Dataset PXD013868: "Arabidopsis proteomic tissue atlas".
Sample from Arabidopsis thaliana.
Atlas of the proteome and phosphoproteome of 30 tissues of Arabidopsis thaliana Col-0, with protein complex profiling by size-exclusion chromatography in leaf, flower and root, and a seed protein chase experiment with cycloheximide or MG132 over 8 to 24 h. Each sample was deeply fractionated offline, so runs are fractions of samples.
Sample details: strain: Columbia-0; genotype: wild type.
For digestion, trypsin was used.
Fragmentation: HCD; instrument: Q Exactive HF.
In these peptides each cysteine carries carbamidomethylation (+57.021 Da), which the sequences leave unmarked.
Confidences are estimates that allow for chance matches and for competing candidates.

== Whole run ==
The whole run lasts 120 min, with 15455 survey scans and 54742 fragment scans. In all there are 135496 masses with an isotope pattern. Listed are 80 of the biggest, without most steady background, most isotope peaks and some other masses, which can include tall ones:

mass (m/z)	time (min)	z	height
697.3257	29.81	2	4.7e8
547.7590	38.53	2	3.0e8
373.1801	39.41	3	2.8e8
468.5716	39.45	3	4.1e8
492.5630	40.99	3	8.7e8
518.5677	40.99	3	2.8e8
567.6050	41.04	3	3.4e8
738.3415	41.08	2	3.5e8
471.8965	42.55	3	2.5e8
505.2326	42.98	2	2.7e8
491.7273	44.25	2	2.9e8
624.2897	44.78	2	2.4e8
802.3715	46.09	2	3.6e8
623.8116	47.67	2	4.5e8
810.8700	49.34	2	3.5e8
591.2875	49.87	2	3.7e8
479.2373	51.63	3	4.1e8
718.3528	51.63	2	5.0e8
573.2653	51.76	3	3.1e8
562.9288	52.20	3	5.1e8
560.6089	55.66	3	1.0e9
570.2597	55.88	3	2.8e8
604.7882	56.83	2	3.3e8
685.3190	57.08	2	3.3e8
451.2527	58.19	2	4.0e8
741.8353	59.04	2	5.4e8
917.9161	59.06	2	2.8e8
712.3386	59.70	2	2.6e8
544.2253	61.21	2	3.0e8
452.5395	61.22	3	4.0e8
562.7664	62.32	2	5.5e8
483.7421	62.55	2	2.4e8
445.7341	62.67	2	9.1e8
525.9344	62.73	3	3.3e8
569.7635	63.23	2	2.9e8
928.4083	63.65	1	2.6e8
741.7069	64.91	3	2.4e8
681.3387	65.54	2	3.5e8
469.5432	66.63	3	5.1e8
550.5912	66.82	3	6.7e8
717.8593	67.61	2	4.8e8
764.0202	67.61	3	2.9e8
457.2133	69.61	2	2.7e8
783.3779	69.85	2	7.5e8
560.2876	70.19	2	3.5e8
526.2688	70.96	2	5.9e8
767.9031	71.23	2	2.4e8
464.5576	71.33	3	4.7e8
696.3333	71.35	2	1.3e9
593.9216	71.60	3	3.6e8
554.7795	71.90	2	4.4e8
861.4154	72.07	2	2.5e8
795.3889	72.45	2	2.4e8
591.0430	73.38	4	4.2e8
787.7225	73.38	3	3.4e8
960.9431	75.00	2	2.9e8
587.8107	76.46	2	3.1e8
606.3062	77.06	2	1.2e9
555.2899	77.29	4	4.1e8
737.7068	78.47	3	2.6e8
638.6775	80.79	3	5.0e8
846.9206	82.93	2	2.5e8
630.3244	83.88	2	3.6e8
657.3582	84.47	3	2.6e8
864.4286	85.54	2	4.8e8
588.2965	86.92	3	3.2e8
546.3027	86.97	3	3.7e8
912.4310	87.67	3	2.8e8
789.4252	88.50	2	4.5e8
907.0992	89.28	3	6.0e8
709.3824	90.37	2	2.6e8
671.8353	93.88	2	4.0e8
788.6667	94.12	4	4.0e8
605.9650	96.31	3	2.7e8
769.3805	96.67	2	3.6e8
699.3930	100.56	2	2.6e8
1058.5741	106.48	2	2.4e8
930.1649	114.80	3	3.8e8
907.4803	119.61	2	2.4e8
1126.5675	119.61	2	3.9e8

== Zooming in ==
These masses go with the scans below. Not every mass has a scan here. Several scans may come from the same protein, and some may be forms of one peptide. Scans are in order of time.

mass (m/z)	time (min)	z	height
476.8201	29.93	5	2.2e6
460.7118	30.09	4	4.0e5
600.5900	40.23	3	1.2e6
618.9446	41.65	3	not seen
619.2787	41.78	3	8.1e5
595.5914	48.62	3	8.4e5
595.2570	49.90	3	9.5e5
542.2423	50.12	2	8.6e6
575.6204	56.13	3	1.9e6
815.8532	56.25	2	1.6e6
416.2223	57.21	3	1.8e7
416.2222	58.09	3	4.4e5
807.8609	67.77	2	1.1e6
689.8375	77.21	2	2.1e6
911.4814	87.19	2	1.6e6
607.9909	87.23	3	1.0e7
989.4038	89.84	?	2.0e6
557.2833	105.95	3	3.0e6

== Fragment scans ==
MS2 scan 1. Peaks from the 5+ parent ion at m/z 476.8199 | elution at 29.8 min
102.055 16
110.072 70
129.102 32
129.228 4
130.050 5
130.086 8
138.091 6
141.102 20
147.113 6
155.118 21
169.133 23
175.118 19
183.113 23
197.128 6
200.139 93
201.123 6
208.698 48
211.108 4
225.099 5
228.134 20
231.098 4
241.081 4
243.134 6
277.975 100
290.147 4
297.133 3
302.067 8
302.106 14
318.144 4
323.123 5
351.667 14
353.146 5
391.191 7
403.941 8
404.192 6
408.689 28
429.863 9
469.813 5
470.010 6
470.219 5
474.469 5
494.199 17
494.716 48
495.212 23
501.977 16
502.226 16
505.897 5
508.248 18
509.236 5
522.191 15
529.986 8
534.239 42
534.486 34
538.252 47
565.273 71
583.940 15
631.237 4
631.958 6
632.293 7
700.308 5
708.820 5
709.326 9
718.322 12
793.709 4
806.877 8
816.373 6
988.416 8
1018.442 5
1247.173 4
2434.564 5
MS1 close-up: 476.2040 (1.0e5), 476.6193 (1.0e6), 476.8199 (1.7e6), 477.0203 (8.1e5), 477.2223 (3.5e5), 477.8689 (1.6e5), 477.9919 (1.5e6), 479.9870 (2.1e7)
Match: NLEEGSHPVENGKGDGGHGGFER as its M+1 isotope (confidence 99%)
From: Brefeldin A-inhibited guanine nucleotide-exchange protein 3 (BIG3, Q9LPC5)
Fragment ions:
102.055 → imm(E)
110.072 → imm(H)
169.133 → PV-CO internal
175.118 → y1
197.128 → PV internal
200.139 → a2
211.108 → b2-NH3
225.099 → SH internal
228.134 → b2
243.134 → LE internal
351.667 → y6++
408.689 → y8++
429.863 → y13+++
494.716 → y10++
505.897 → y15+++
508.248 → y4
538.252 → y16+++
565.273 → y5
583.940 → y17+++
631.958 → y19+++
632.293 → b12++
700.308 → y14-NH3++
708.820 → y14++
709.326 → y14++ isotope
806.877 → y16++
816.373 → y8
988.416 → y10

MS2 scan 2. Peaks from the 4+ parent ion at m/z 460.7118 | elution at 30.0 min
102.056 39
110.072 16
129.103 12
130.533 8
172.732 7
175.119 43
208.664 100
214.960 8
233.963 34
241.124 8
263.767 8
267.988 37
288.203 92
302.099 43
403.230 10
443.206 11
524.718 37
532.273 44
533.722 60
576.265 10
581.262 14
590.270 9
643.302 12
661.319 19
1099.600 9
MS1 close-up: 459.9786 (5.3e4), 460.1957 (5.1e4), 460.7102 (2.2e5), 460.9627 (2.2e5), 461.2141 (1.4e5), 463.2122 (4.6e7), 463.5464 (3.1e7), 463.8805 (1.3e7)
Match: KEECHHTGSIEEDIR (confidence 90%)
From: Calcium-dependent lipid-binding (CaLB domain) family protein (NTMC2T62, B3H4I1)
Fragment ions:
102.056 → imm(E)
110.072 → imm(H)
175.119 → y1
288.203 → y2
403.230 → y3
524.718 → b9-H2O++
532.273 → y4
533.722 → b9++
581.262 → b10-H2O++
590.270 → b10++
643.302 → y5-H2O
661.319 → y5

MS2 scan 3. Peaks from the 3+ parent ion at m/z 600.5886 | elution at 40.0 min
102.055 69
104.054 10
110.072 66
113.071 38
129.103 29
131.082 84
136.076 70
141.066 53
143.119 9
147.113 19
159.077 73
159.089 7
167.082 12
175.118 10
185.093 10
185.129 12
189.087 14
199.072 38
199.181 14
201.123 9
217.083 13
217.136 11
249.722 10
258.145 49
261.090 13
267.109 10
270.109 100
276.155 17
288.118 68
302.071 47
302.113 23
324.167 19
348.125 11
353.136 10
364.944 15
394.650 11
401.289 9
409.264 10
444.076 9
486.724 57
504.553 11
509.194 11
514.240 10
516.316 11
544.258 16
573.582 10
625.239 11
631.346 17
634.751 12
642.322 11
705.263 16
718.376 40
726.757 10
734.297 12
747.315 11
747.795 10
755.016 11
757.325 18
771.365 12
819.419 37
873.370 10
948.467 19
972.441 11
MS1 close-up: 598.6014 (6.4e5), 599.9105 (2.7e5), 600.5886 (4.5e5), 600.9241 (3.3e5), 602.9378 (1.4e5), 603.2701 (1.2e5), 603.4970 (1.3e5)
Match: RGDDM[+15.9949]NM[+15.9949]ETSDDLIR (confidence 90%)
From: Brefeldin A-inhibited guanine nucleotide-exchange protein 3 (BIG3, Q9LPC5)
Fragment ions:
102.055 → imm(E)
104.054 → imm(M)
175.118 → y1
353.136 → b6++
401.289 → y3
516.316 → y4
631.346 → y5
705.263 → b6
718.376 → y6
819.419 → y7
948.467 → y8

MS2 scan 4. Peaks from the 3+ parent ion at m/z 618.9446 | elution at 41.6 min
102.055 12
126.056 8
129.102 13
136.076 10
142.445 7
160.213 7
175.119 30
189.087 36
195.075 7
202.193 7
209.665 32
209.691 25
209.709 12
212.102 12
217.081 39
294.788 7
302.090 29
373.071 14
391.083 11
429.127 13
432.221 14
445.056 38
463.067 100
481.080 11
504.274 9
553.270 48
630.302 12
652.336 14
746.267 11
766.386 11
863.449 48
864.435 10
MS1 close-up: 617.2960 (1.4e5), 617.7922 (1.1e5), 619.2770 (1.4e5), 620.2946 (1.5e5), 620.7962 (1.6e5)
Match: EM[+15.9949]DDKEVEPNVNTYR (confidence 90%)
From: Pentatricopeptide repeat-containing protein At1g20300, mitochondrial (At1g20300, Q9LN22)
Fragment ions:
102.055 → a1
136.076 → imm(Y)
175.119 → y1
432.221 → y7++
553.270 → y4
652.336 → y5
746.267 → b6-H2O
766.386 → y6
863.449 → y7

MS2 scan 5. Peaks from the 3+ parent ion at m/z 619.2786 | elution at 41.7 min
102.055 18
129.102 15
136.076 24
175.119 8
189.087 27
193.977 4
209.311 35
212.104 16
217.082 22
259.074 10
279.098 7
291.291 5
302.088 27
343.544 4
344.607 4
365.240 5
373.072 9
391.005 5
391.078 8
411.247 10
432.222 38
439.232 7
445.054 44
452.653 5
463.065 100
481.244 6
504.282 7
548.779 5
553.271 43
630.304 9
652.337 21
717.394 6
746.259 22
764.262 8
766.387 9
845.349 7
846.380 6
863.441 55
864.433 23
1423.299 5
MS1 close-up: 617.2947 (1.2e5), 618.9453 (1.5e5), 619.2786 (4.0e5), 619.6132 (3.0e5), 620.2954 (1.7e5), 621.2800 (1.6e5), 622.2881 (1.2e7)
Match: EM[+15.9949]DDKEVEPNVNTYR as its M+1 isotope (confidence 99%)
From: Pentatricopeptide repeat-containing protein At1g20300, mitochondrial (At1g20300, Q9LN22)
Fragment ions:
102.055 → a1
136.076 → imm(Y)
175.119 → y1
259.074 → b2-H2O
432.222 → y7++
439.232 → y3
553.271 → y4
652.337 → y5
746.259 → b6-H2O
764.262 → b6
766.387 → y6
845.349 → b7-H2O
863.441 → y7

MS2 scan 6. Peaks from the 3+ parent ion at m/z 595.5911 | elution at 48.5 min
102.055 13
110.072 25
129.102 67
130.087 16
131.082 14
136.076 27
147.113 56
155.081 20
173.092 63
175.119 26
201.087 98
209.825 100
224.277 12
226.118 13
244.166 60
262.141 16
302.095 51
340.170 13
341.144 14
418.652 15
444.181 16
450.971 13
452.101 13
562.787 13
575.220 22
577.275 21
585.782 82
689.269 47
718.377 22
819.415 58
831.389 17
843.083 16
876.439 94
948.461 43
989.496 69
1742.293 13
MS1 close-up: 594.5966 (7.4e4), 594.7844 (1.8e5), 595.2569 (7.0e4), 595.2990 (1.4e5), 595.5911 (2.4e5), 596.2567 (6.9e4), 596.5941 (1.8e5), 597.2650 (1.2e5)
Match: RGDDMNM[+15.9949]ETSDDLIR as its M+1 isotope (confidence 99%)
From: Brefeldin A-inhibited guanine nucleotide-exchange protein 3 (BIG3, Q9LPC5)
Fragment ions:
102.055 → imm(E)
175.119 → y1
418.652 → b7++
444.181 → b4
575.220 → b5
689.269 → b6
718.377 → y6
819.415 → y7
948.461 → y8

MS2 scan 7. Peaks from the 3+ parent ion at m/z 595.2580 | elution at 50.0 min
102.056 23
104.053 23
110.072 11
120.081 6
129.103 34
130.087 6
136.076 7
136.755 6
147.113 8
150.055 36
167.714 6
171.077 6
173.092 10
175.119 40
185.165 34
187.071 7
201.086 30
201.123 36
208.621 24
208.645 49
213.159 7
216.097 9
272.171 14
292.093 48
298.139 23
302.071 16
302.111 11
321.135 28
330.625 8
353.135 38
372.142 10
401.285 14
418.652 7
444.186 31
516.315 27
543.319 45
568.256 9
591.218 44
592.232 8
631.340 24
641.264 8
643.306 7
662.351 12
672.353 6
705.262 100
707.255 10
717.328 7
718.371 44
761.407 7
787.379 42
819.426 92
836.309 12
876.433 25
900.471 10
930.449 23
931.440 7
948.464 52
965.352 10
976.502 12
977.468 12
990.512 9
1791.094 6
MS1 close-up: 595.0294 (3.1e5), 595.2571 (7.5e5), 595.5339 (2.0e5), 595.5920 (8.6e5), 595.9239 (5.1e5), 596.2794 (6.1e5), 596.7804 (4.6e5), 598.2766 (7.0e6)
Relative to scan 3, this peptide measures about 15.99 Da lighter. Recurring here: scan 3's b6++, y1, y3, y4, y5, y6, y7 and y8.
Match: RGDDM[+15.9949]NMETSDDLIR (confidence 99%)
From: Brefeldin A-inhibited guanine nucleotide-exchange protein 3 (BIG3, Q9LPC5)
Fragment ions:
102.056 → imm(E)
104.053 → imm(M)
175.119 → y1
353.135 → b6++
401.285 → y3
418.652 → b7++
444.186 → b4
516.315 → y4
591.218 → b5
631.340 → y5
641.264 → b6-CH4SO
705.262 → b6
718.371 → y6
819.426 → y7
836.309 → b7
930.449 → y8-H2O
931.440 → y8-NH3
948.464 → y8
965.352 → b8

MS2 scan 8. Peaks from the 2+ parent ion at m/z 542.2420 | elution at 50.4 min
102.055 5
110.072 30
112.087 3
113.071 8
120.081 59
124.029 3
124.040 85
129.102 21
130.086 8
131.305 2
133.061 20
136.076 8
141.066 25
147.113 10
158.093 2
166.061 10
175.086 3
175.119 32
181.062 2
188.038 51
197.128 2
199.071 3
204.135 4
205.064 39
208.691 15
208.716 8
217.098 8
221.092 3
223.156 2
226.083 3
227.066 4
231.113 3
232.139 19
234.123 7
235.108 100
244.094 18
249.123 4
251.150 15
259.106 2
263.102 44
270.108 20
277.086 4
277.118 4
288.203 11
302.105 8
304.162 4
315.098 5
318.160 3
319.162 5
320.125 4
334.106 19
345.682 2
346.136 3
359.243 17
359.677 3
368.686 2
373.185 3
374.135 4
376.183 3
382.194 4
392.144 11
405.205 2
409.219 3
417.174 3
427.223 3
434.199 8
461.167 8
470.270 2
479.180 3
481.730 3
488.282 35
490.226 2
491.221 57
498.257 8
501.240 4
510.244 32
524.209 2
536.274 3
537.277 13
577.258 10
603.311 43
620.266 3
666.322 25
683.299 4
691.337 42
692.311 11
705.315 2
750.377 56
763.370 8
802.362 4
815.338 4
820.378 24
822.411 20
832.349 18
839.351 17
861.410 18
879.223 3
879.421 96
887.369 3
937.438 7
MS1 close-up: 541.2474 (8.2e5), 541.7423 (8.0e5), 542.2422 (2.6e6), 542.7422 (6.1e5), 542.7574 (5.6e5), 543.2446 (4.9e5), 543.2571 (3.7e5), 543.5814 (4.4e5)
Match: GM[+15.9949]EFDEAIR (confidence 99%)
From: Brefeldin A-inhibited guanine nucleotide-exchange protein 3 (BIG3, Q9LPC5) (or a close relative)
Fragment ions:
102.055 → imm(E)
112.087 → imm(R-NH3)
120.081 → imm(F)
141.066 → b2-CH4SO
158.093 → y1-NH3
175.119 → y1
205.064 → b2
270.108 → b3-CH4SO
288.203 → y2
334.106 → b3
359.243 → y3
374.135 → EFD-H2O internal
392.144 → EFD internal
417.174 → b4-CH4SO
470.270 → y4-H2O
488.282 → y4
510.244 → p-CH4SO++
603.311 → y5
750.377 → y6
861.410 → y7-H2O
879.421 → y7

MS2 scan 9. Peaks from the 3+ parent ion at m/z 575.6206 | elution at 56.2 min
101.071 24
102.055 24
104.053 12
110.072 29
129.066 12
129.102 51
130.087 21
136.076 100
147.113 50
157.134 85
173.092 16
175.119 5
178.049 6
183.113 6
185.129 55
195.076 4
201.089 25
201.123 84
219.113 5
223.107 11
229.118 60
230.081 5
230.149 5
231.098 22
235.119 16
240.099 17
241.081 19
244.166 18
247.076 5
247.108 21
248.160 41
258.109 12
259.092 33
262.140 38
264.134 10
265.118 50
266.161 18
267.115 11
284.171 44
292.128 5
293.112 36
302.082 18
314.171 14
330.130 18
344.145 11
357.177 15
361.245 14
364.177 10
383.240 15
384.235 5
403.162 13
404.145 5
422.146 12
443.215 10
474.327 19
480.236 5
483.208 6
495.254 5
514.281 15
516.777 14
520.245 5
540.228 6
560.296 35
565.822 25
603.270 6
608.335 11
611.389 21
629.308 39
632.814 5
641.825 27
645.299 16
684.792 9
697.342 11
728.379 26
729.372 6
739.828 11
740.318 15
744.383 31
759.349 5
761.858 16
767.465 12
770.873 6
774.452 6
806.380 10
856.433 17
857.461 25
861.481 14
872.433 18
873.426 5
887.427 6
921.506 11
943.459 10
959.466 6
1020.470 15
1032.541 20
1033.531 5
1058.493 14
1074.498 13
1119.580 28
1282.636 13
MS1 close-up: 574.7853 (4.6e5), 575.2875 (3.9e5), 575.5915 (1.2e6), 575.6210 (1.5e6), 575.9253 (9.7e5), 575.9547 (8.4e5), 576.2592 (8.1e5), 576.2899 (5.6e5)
Match: LAEEYSGNSYHLITK (confidence 99%)
From: At5g25170 (At5g25170, Q6NQ19)
Fragment ions:
102.055 → imm(E)
110.072 → imm(H)
129.102 → y1-H2O
130.087 → y1-NH3
136.076 → imm(Y)
147.113 → y1
157.134 → a2
185.129 → b2
230.149 → y2-H2O
248.160 → y2
314.171 → b3
330.130 → AEE internal
361.245 → y3
443.215 → b4
474.327 → y4
516.777 → y9++
560.296 → y10++
611.389 → y5
632.814 → y11-H2O++
641.825 → y11++
697.342 → y12-H2O++
761.858 → y13-H2O++
770.873 → y13++
774.452 → y6
806.380 → y14++
861.481 → y7
1032.541 → y9
1119.580 → y10
1282.636 → y11
Another precursor seems to contribute: VEQYM[+15.9949]DSGAVDMVHK (3+), giving b2 229.118, y2 284.171, b3 357.177, y3 383.240, y4 514.281, y5 629.308, y6 728.379, y8 856.433, y10 1058.493

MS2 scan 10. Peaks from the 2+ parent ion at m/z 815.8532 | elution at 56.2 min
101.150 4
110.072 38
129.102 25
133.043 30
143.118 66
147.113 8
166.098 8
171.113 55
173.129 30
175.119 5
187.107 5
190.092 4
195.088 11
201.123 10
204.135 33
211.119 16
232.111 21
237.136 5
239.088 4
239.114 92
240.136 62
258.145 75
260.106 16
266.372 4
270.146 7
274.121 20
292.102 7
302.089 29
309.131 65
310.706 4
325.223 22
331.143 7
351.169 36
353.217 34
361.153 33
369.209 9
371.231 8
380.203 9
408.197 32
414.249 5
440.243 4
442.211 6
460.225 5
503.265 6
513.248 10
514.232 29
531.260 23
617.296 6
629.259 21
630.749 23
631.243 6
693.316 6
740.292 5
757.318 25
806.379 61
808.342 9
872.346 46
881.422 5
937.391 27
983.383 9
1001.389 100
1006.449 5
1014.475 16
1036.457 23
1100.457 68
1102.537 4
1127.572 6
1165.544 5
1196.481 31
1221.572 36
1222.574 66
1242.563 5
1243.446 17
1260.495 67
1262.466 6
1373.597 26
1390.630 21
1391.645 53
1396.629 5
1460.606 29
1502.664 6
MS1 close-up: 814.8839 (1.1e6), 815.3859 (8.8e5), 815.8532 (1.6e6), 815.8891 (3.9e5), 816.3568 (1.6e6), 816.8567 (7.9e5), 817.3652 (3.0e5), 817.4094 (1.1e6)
Match: AVSLCVEDQDYM[+15.9949]GK (confidence 90%)
From: Pyrophosphate--fructose 6-phosphate 1-phosphotransferase subunit alpha 2 (PFP-ALPHA2, Q9C9K3)
Fragment ions:
129.102 → y1-H2O
133.043 → imm(C(cam))
143.118 → a2
147.113 → y1
171.113 → b2
173.129 → SL-CO internal
187.107 → y2-NH3
201.123 → SL internal
204.135 → y2
232.111 → CV-CO internal
240.136 → b3-H2O
258.145 → b3
260.106 → CV internal
274.121 → LC internal
351.169 → y3
353.217 → b4-H2O
361.153 → SLC internal
371.231 → b4
460.225 → VSLC internal
503.265 → a5
513.248 → b5-H2O
514.232 → y4
531.260 → b5
629.259 → y5
630.749 → y10++
740.292 → y6-NH3
757.318 → y6
872.346 → y7
937.391 → y8-CH4SO
983.383 → y8-H2O
1001.389 → y8
1036.457 → y9-CH4SO
1100.457 → y9
1260.495 → y10
1460.606 → y12

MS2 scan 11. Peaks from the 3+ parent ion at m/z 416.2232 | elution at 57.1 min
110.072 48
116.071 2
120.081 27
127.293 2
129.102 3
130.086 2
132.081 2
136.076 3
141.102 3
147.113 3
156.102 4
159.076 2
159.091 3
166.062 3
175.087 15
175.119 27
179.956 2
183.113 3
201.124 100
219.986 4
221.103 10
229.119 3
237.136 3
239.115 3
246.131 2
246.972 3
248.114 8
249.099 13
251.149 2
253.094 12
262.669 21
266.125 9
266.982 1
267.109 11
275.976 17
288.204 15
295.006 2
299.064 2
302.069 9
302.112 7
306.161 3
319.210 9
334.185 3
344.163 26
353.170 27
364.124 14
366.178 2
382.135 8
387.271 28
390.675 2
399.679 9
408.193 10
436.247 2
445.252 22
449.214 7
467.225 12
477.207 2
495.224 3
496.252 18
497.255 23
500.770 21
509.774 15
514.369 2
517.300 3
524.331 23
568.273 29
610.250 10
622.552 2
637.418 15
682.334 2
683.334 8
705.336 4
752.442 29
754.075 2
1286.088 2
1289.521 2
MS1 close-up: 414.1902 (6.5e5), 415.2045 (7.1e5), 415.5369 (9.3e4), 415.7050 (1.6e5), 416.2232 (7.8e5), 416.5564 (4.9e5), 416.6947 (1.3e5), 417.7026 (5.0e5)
Match: DIEHDIHVIR (confidence 99%)
From: GDSL esterase/lipase At4g10955 (At4g10955, Q680C0)
Fragment ions:
110.072 → imm(H)
175.119 → y1
201.124 → a2
229.119 → b2
237.136 → HV internal
239.115 → EH-CO internal
248.114 → b4++
249.099 → EH-H2O internal
251.149 → IH internal
253.094 → HD internal
262.669 → y4++
267.109 → EH internal
288.204 → y2
319.210 → y5++
353.170 → b6-H2O++
364.124 → EHD-H2O internal
366.178 → HDI internal
382.135 → EHD internal
387.271 → y3
436.247 → y7-H2O++
445.252 → y7++
467.225 → a4
477.207 → b4-H2O
495.224 → b4
500.770 → y8-H2O++
509.774 → y8++
524.331 → y4
610.250 → b5
637.418 → y5
752.442 → y6

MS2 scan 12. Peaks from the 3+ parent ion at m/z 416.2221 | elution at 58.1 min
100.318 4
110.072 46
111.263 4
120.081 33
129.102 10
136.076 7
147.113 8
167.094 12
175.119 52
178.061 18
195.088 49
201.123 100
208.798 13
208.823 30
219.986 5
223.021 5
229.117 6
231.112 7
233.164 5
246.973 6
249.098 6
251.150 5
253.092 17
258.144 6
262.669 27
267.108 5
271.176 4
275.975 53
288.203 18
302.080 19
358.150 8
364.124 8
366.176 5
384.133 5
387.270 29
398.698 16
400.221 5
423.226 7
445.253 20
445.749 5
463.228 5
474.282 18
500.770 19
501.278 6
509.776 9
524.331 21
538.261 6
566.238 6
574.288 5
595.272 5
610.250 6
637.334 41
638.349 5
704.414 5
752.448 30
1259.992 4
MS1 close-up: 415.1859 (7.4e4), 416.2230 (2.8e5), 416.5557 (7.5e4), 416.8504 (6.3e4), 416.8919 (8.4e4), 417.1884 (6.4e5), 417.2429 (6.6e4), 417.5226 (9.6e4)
The same precursor as scan 11. Shared peaks include that scan's y1, y2, y3, y4, y4++, y6, y7++ and y8++.
Match: DIEHDIHVIR (confidence 99%)
From: GDSL esterase/lipase At4g10955 (At4g10955, Q680C0)
Fragment ions:
110.072 → imm(H)
175.119 → y1
201.123 → a2
229.117 → b2
249.098 → EH-H2O internal
251.150 → IH internal
253.092 → HD internal
262.669 → y4++
267.108 → EH internal
271.176 → y2-NH3
288.203 → y2
366.176 → HDI internal
387.270 → y3
445.253 → y7++
500.770 → y8-H2O++
509.776 → y8++
524.331 → y4
610.250 → b5
752.448 → y6

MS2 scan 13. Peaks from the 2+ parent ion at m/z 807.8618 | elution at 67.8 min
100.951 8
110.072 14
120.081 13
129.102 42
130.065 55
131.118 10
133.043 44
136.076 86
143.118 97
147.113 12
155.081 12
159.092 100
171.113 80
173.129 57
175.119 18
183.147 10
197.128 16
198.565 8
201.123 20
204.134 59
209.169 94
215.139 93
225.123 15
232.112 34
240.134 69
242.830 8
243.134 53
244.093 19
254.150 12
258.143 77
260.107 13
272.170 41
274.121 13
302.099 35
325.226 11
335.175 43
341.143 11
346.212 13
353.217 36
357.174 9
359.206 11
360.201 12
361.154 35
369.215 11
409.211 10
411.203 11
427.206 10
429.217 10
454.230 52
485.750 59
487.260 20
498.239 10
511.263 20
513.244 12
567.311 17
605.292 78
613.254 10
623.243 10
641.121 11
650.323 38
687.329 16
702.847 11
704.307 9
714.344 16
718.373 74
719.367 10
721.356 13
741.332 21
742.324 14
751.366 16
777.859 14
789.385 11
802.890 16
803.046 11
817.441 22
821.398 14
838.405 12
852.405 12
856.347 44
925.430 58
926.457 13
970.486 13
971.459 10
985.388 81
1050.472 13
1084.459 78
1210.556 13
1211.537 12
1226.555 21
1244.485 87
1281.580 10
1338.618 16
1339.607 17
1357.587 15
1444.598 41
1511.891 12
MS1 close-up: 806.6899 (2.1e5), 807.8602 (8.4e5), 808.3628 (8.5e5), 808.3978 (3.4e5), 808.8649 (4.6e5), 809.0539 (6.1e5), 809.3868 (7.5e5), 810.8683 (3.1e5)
Against scan 10, the neutral mass is about 15.98 Da lighter. The peaks in common include scan 10's b2, b3, y1 and y2. Shifted by that mass: scan 10's y4 to 498.239, y6 to 741.332, y7 to 856.347, y8 to 985.388, y9 to 1084.459.
Match: AVSLCVEDQDYMGK (confidence 99%)
From: Pyrophosphate--fructose 6-phosphate 1-phosphotransferase subunit alpha 2 (PFP-ALPHA2, Q9C9K3)
Fragment ions:
129.102 → y1-H2O
133.043 → imm(C(cam))
136.076 → imm(Y)
143.118 → a2
147.113 → y1
171.113 → b2
204.134 → y2
240.134 → b3-H2O
258.143 → b3
335.175 → y3
353.217 → b4-H2O
361.154 → SLC internal
498.239 → y4
513.244 → b5-H2O
613.254 → y5
741.332 → y6
856.347 → y7
985.388 → y8
1084.459 → y9
1244.485 → y10
1357.587 → y11
1444.598 → y12

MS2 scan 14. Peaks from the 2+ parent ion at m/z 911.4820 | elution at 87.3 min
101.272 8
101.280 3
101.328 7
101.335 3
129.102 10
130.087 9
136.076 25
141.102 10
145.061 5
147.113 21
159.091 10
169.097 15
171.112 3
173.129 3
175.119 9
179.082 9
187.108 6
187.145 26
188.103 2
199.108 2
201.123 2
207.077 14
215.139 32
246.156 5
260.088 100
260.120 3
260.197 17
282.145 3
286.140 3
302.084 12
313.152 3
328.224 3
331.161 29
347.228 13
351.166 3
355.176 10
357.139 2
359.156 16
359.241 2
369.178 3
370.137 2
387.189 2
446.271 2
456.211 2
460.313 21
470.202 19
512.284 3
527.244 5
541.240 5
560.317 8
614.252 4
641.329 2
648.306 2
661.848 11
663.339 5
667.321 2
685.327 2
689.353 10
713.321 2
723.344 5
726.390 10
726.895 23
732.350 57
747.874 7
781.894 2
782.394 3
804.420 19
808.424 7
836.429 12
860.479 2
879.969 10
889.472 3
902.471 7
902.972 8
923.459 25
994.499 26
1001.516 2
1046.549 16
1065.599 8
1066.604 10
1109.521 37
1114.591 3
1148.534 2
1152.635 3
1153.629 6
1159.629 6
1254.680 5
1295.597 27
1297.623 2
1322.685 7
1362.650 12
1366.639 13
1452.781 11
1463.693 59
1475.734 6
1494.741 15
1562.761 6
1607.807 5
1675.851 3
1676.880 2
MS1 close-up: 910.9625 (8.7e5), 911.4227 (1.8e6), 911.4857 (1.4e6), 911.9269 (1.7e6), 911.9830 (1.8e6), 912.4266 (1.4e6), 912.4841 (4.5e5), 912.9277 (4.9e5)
Match: TLIGDYLGEREDLSLK (confidence 99%)
From: Brefeldin A-inhibited guanine nucleotide-exchange protein 3 (BIG3, Q9LPC5)
Fragment ions:
129.102 → y1-H2O
130.087 → y1-NH3
136.076 → imm(Y)
147.113 → y1
187.145 → a2
215.139 → b2
260.197 → y2
286.140 → IGD internal
328.224 → b3
347.228 → y3
460.313 → y4
661.848 → y11++
663.339 → b6
747.874 → y13++
781.894 → b14++
782.394 → b14++ isotope
804.420 → y14++
860.479 → y7
902.471 → p-H2O++
902.972 → p-NH3++
1046.549 → y9
1159.629 → y10
1322.685 → y11
1362.650 → b12
1475.734 → b13
1494.741 → y13
1562.761 → b14
1607.807 → y14
1675.851 → b15

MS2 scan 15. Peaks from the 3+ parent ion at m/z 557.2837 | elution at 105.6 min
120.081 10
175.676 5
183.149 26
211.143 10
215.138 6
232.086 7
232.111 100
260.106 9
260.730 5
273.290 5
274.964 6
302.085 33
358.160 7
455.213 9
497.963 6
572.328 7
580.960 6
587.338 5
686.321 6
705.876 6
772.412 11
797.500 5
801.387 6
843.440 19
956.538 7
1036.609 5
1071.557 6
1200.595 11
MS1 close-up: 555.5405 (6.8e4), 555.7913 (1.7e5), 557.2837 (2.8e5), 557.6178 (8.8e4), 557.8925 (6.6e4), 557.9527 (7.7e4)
Match: CVPLEDLAAEFHLR (confidence 99%)
From: DDRGK domain-containing protein 1 (At4g27120, Q94C53)
Fragment ions:
120.081 → imm(F)
183.149 → PL-CO internal
211.143 → PL internal
232.111 → a2
260.106 → b2
358.160 → LED internal
455.213 → PLED internal
572.328 → y4
705.876 → y12++
772.412 → y6
843.440 → y7
956.538 → y8
1071.557 → y9
1200.595 → y10

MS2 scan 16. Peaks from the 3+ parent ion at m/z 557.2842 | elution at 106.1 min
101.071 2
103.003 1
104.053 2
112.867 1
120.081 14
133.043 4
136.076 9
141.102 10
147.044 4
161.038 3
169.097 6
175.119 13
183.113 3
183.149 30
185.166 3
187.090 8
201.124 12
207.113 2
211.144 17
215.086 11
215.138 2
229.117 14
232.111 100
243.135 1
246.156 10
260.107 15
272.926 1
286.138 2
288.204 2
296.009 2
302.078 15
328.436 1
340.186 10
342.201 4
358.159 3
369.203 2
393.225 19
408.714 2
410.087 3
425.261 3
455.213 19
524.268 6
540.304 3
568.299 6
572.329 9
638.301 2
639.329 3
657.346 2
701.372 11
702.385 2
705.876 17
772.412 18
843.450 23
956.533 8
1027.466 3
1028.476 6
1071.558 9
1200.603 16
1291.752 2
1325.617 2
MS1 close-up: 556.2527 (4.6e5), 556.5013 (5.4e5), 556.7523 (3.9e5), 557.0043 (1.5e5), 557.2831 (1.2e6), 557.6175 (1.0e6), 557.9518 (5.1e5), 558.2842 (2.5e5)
The same precursor as scan 15. Shared peaks include that scan's b2, y4, y6, y7, y8, y9, y10 and y12++.
Match: CVPLEDLAAEFHLR (confidence 99%)
From: DDRGK domain-containing protein 1 (At4g27120, Q94C53)
Fragment ions:
120.081 → imm(F)
133.043 → a1
175.119 → y1
183.149 → PL-CO internal
201.124 → DL-CO internal
211.144 → PL internal
215.138 → LE-CO internal
229.117 → DL internal
232.111 → a2
243.135 → LE internal
260.107 → b2
288.204 → y2
340.186 → PLE internal
358.159 → LED internal
425.261 → y3
455.213 → PLED internal
568.299 → PLEDL internal
572.329 → y4
657.346 → y11++
701.372 → y5
705.876 → y12++
772.412 → y6
843.450 → y7
956.533 → y8
1071.558 → y9
1200.603 → y10

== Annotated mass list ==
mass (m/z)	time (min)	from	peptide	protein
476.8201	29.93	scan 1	NLEEGSHPVENGKGDGGHGGFER as its M+1 isotope	BIG3
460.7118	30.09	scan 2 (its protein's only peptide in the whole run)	KEECHHTGSIEEDIR	NTMC2T62 (rests on one peptide)
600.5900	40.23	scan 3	RGDDM[+15.9949]NM[+15.9949]ETSDDLIR	BIG3
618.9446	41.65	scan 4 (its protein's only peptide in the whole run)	EM[+15.9949]DDKEVEPNVNTYR	At1g20300 (rests on one peptide)
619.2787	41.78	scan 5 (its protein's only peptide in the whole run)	EM[+15.9949]DDKEVEPNVNTYR as its M+1 isotope	At1g20300 (rests on one peptide)
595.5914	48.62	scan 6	RGDDMNM[+15.9949]ETSDDLIR as its M+1 isotope	BIG3
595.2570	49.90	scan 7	RGDDM[+15.9949]NMETSDDLIR	BIG3
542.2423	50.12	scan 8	GM[+15.9949]EFDEAIR	BIG3 (or a close relative)
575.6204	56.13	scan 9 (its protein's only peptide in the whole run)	LAEEYSGNSYHLITK	At5g25170 (Q6NQ19) (rests on one peptide)
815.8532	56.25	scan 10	AVSLCVEDQDYM[+15.9949]GK	PFP-ALPHA2
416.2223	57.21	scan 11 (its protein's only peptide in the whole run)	DIEHDIHVIR	At4g10955 (rests on one peptide)
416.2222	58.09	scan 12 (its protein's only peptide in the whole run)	DIEHDIHVIR	At4g10955 (rests on one peptide)
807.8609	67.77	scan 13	AVSLCVEDQDYMGK	PFP-ALPHA2
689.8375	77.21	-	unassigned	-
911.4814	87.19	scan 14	TLIGDYLGEREDLSLK	BIG3
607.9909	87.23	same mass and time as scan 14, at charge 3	TLIGDYLGEREDLSLK	BIG3
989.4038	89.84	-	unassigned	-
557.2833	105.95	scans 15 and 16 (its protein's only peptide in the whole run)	CVPLEDLAAEFHLR	At4g27120 (rests on one peptide)

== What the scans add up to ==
- Scans 1, 3, 6, 7, 8 and 14: 4 peptides of Brefeldin A-inhibited guanine nucleotide-exchange protein 3 (BIG3, Q9LPC5). These scans cover residues 563-585, 656-671, 684-692 and 824-838 of its 1750 residues. 1 of the peptides could also come from a close relative.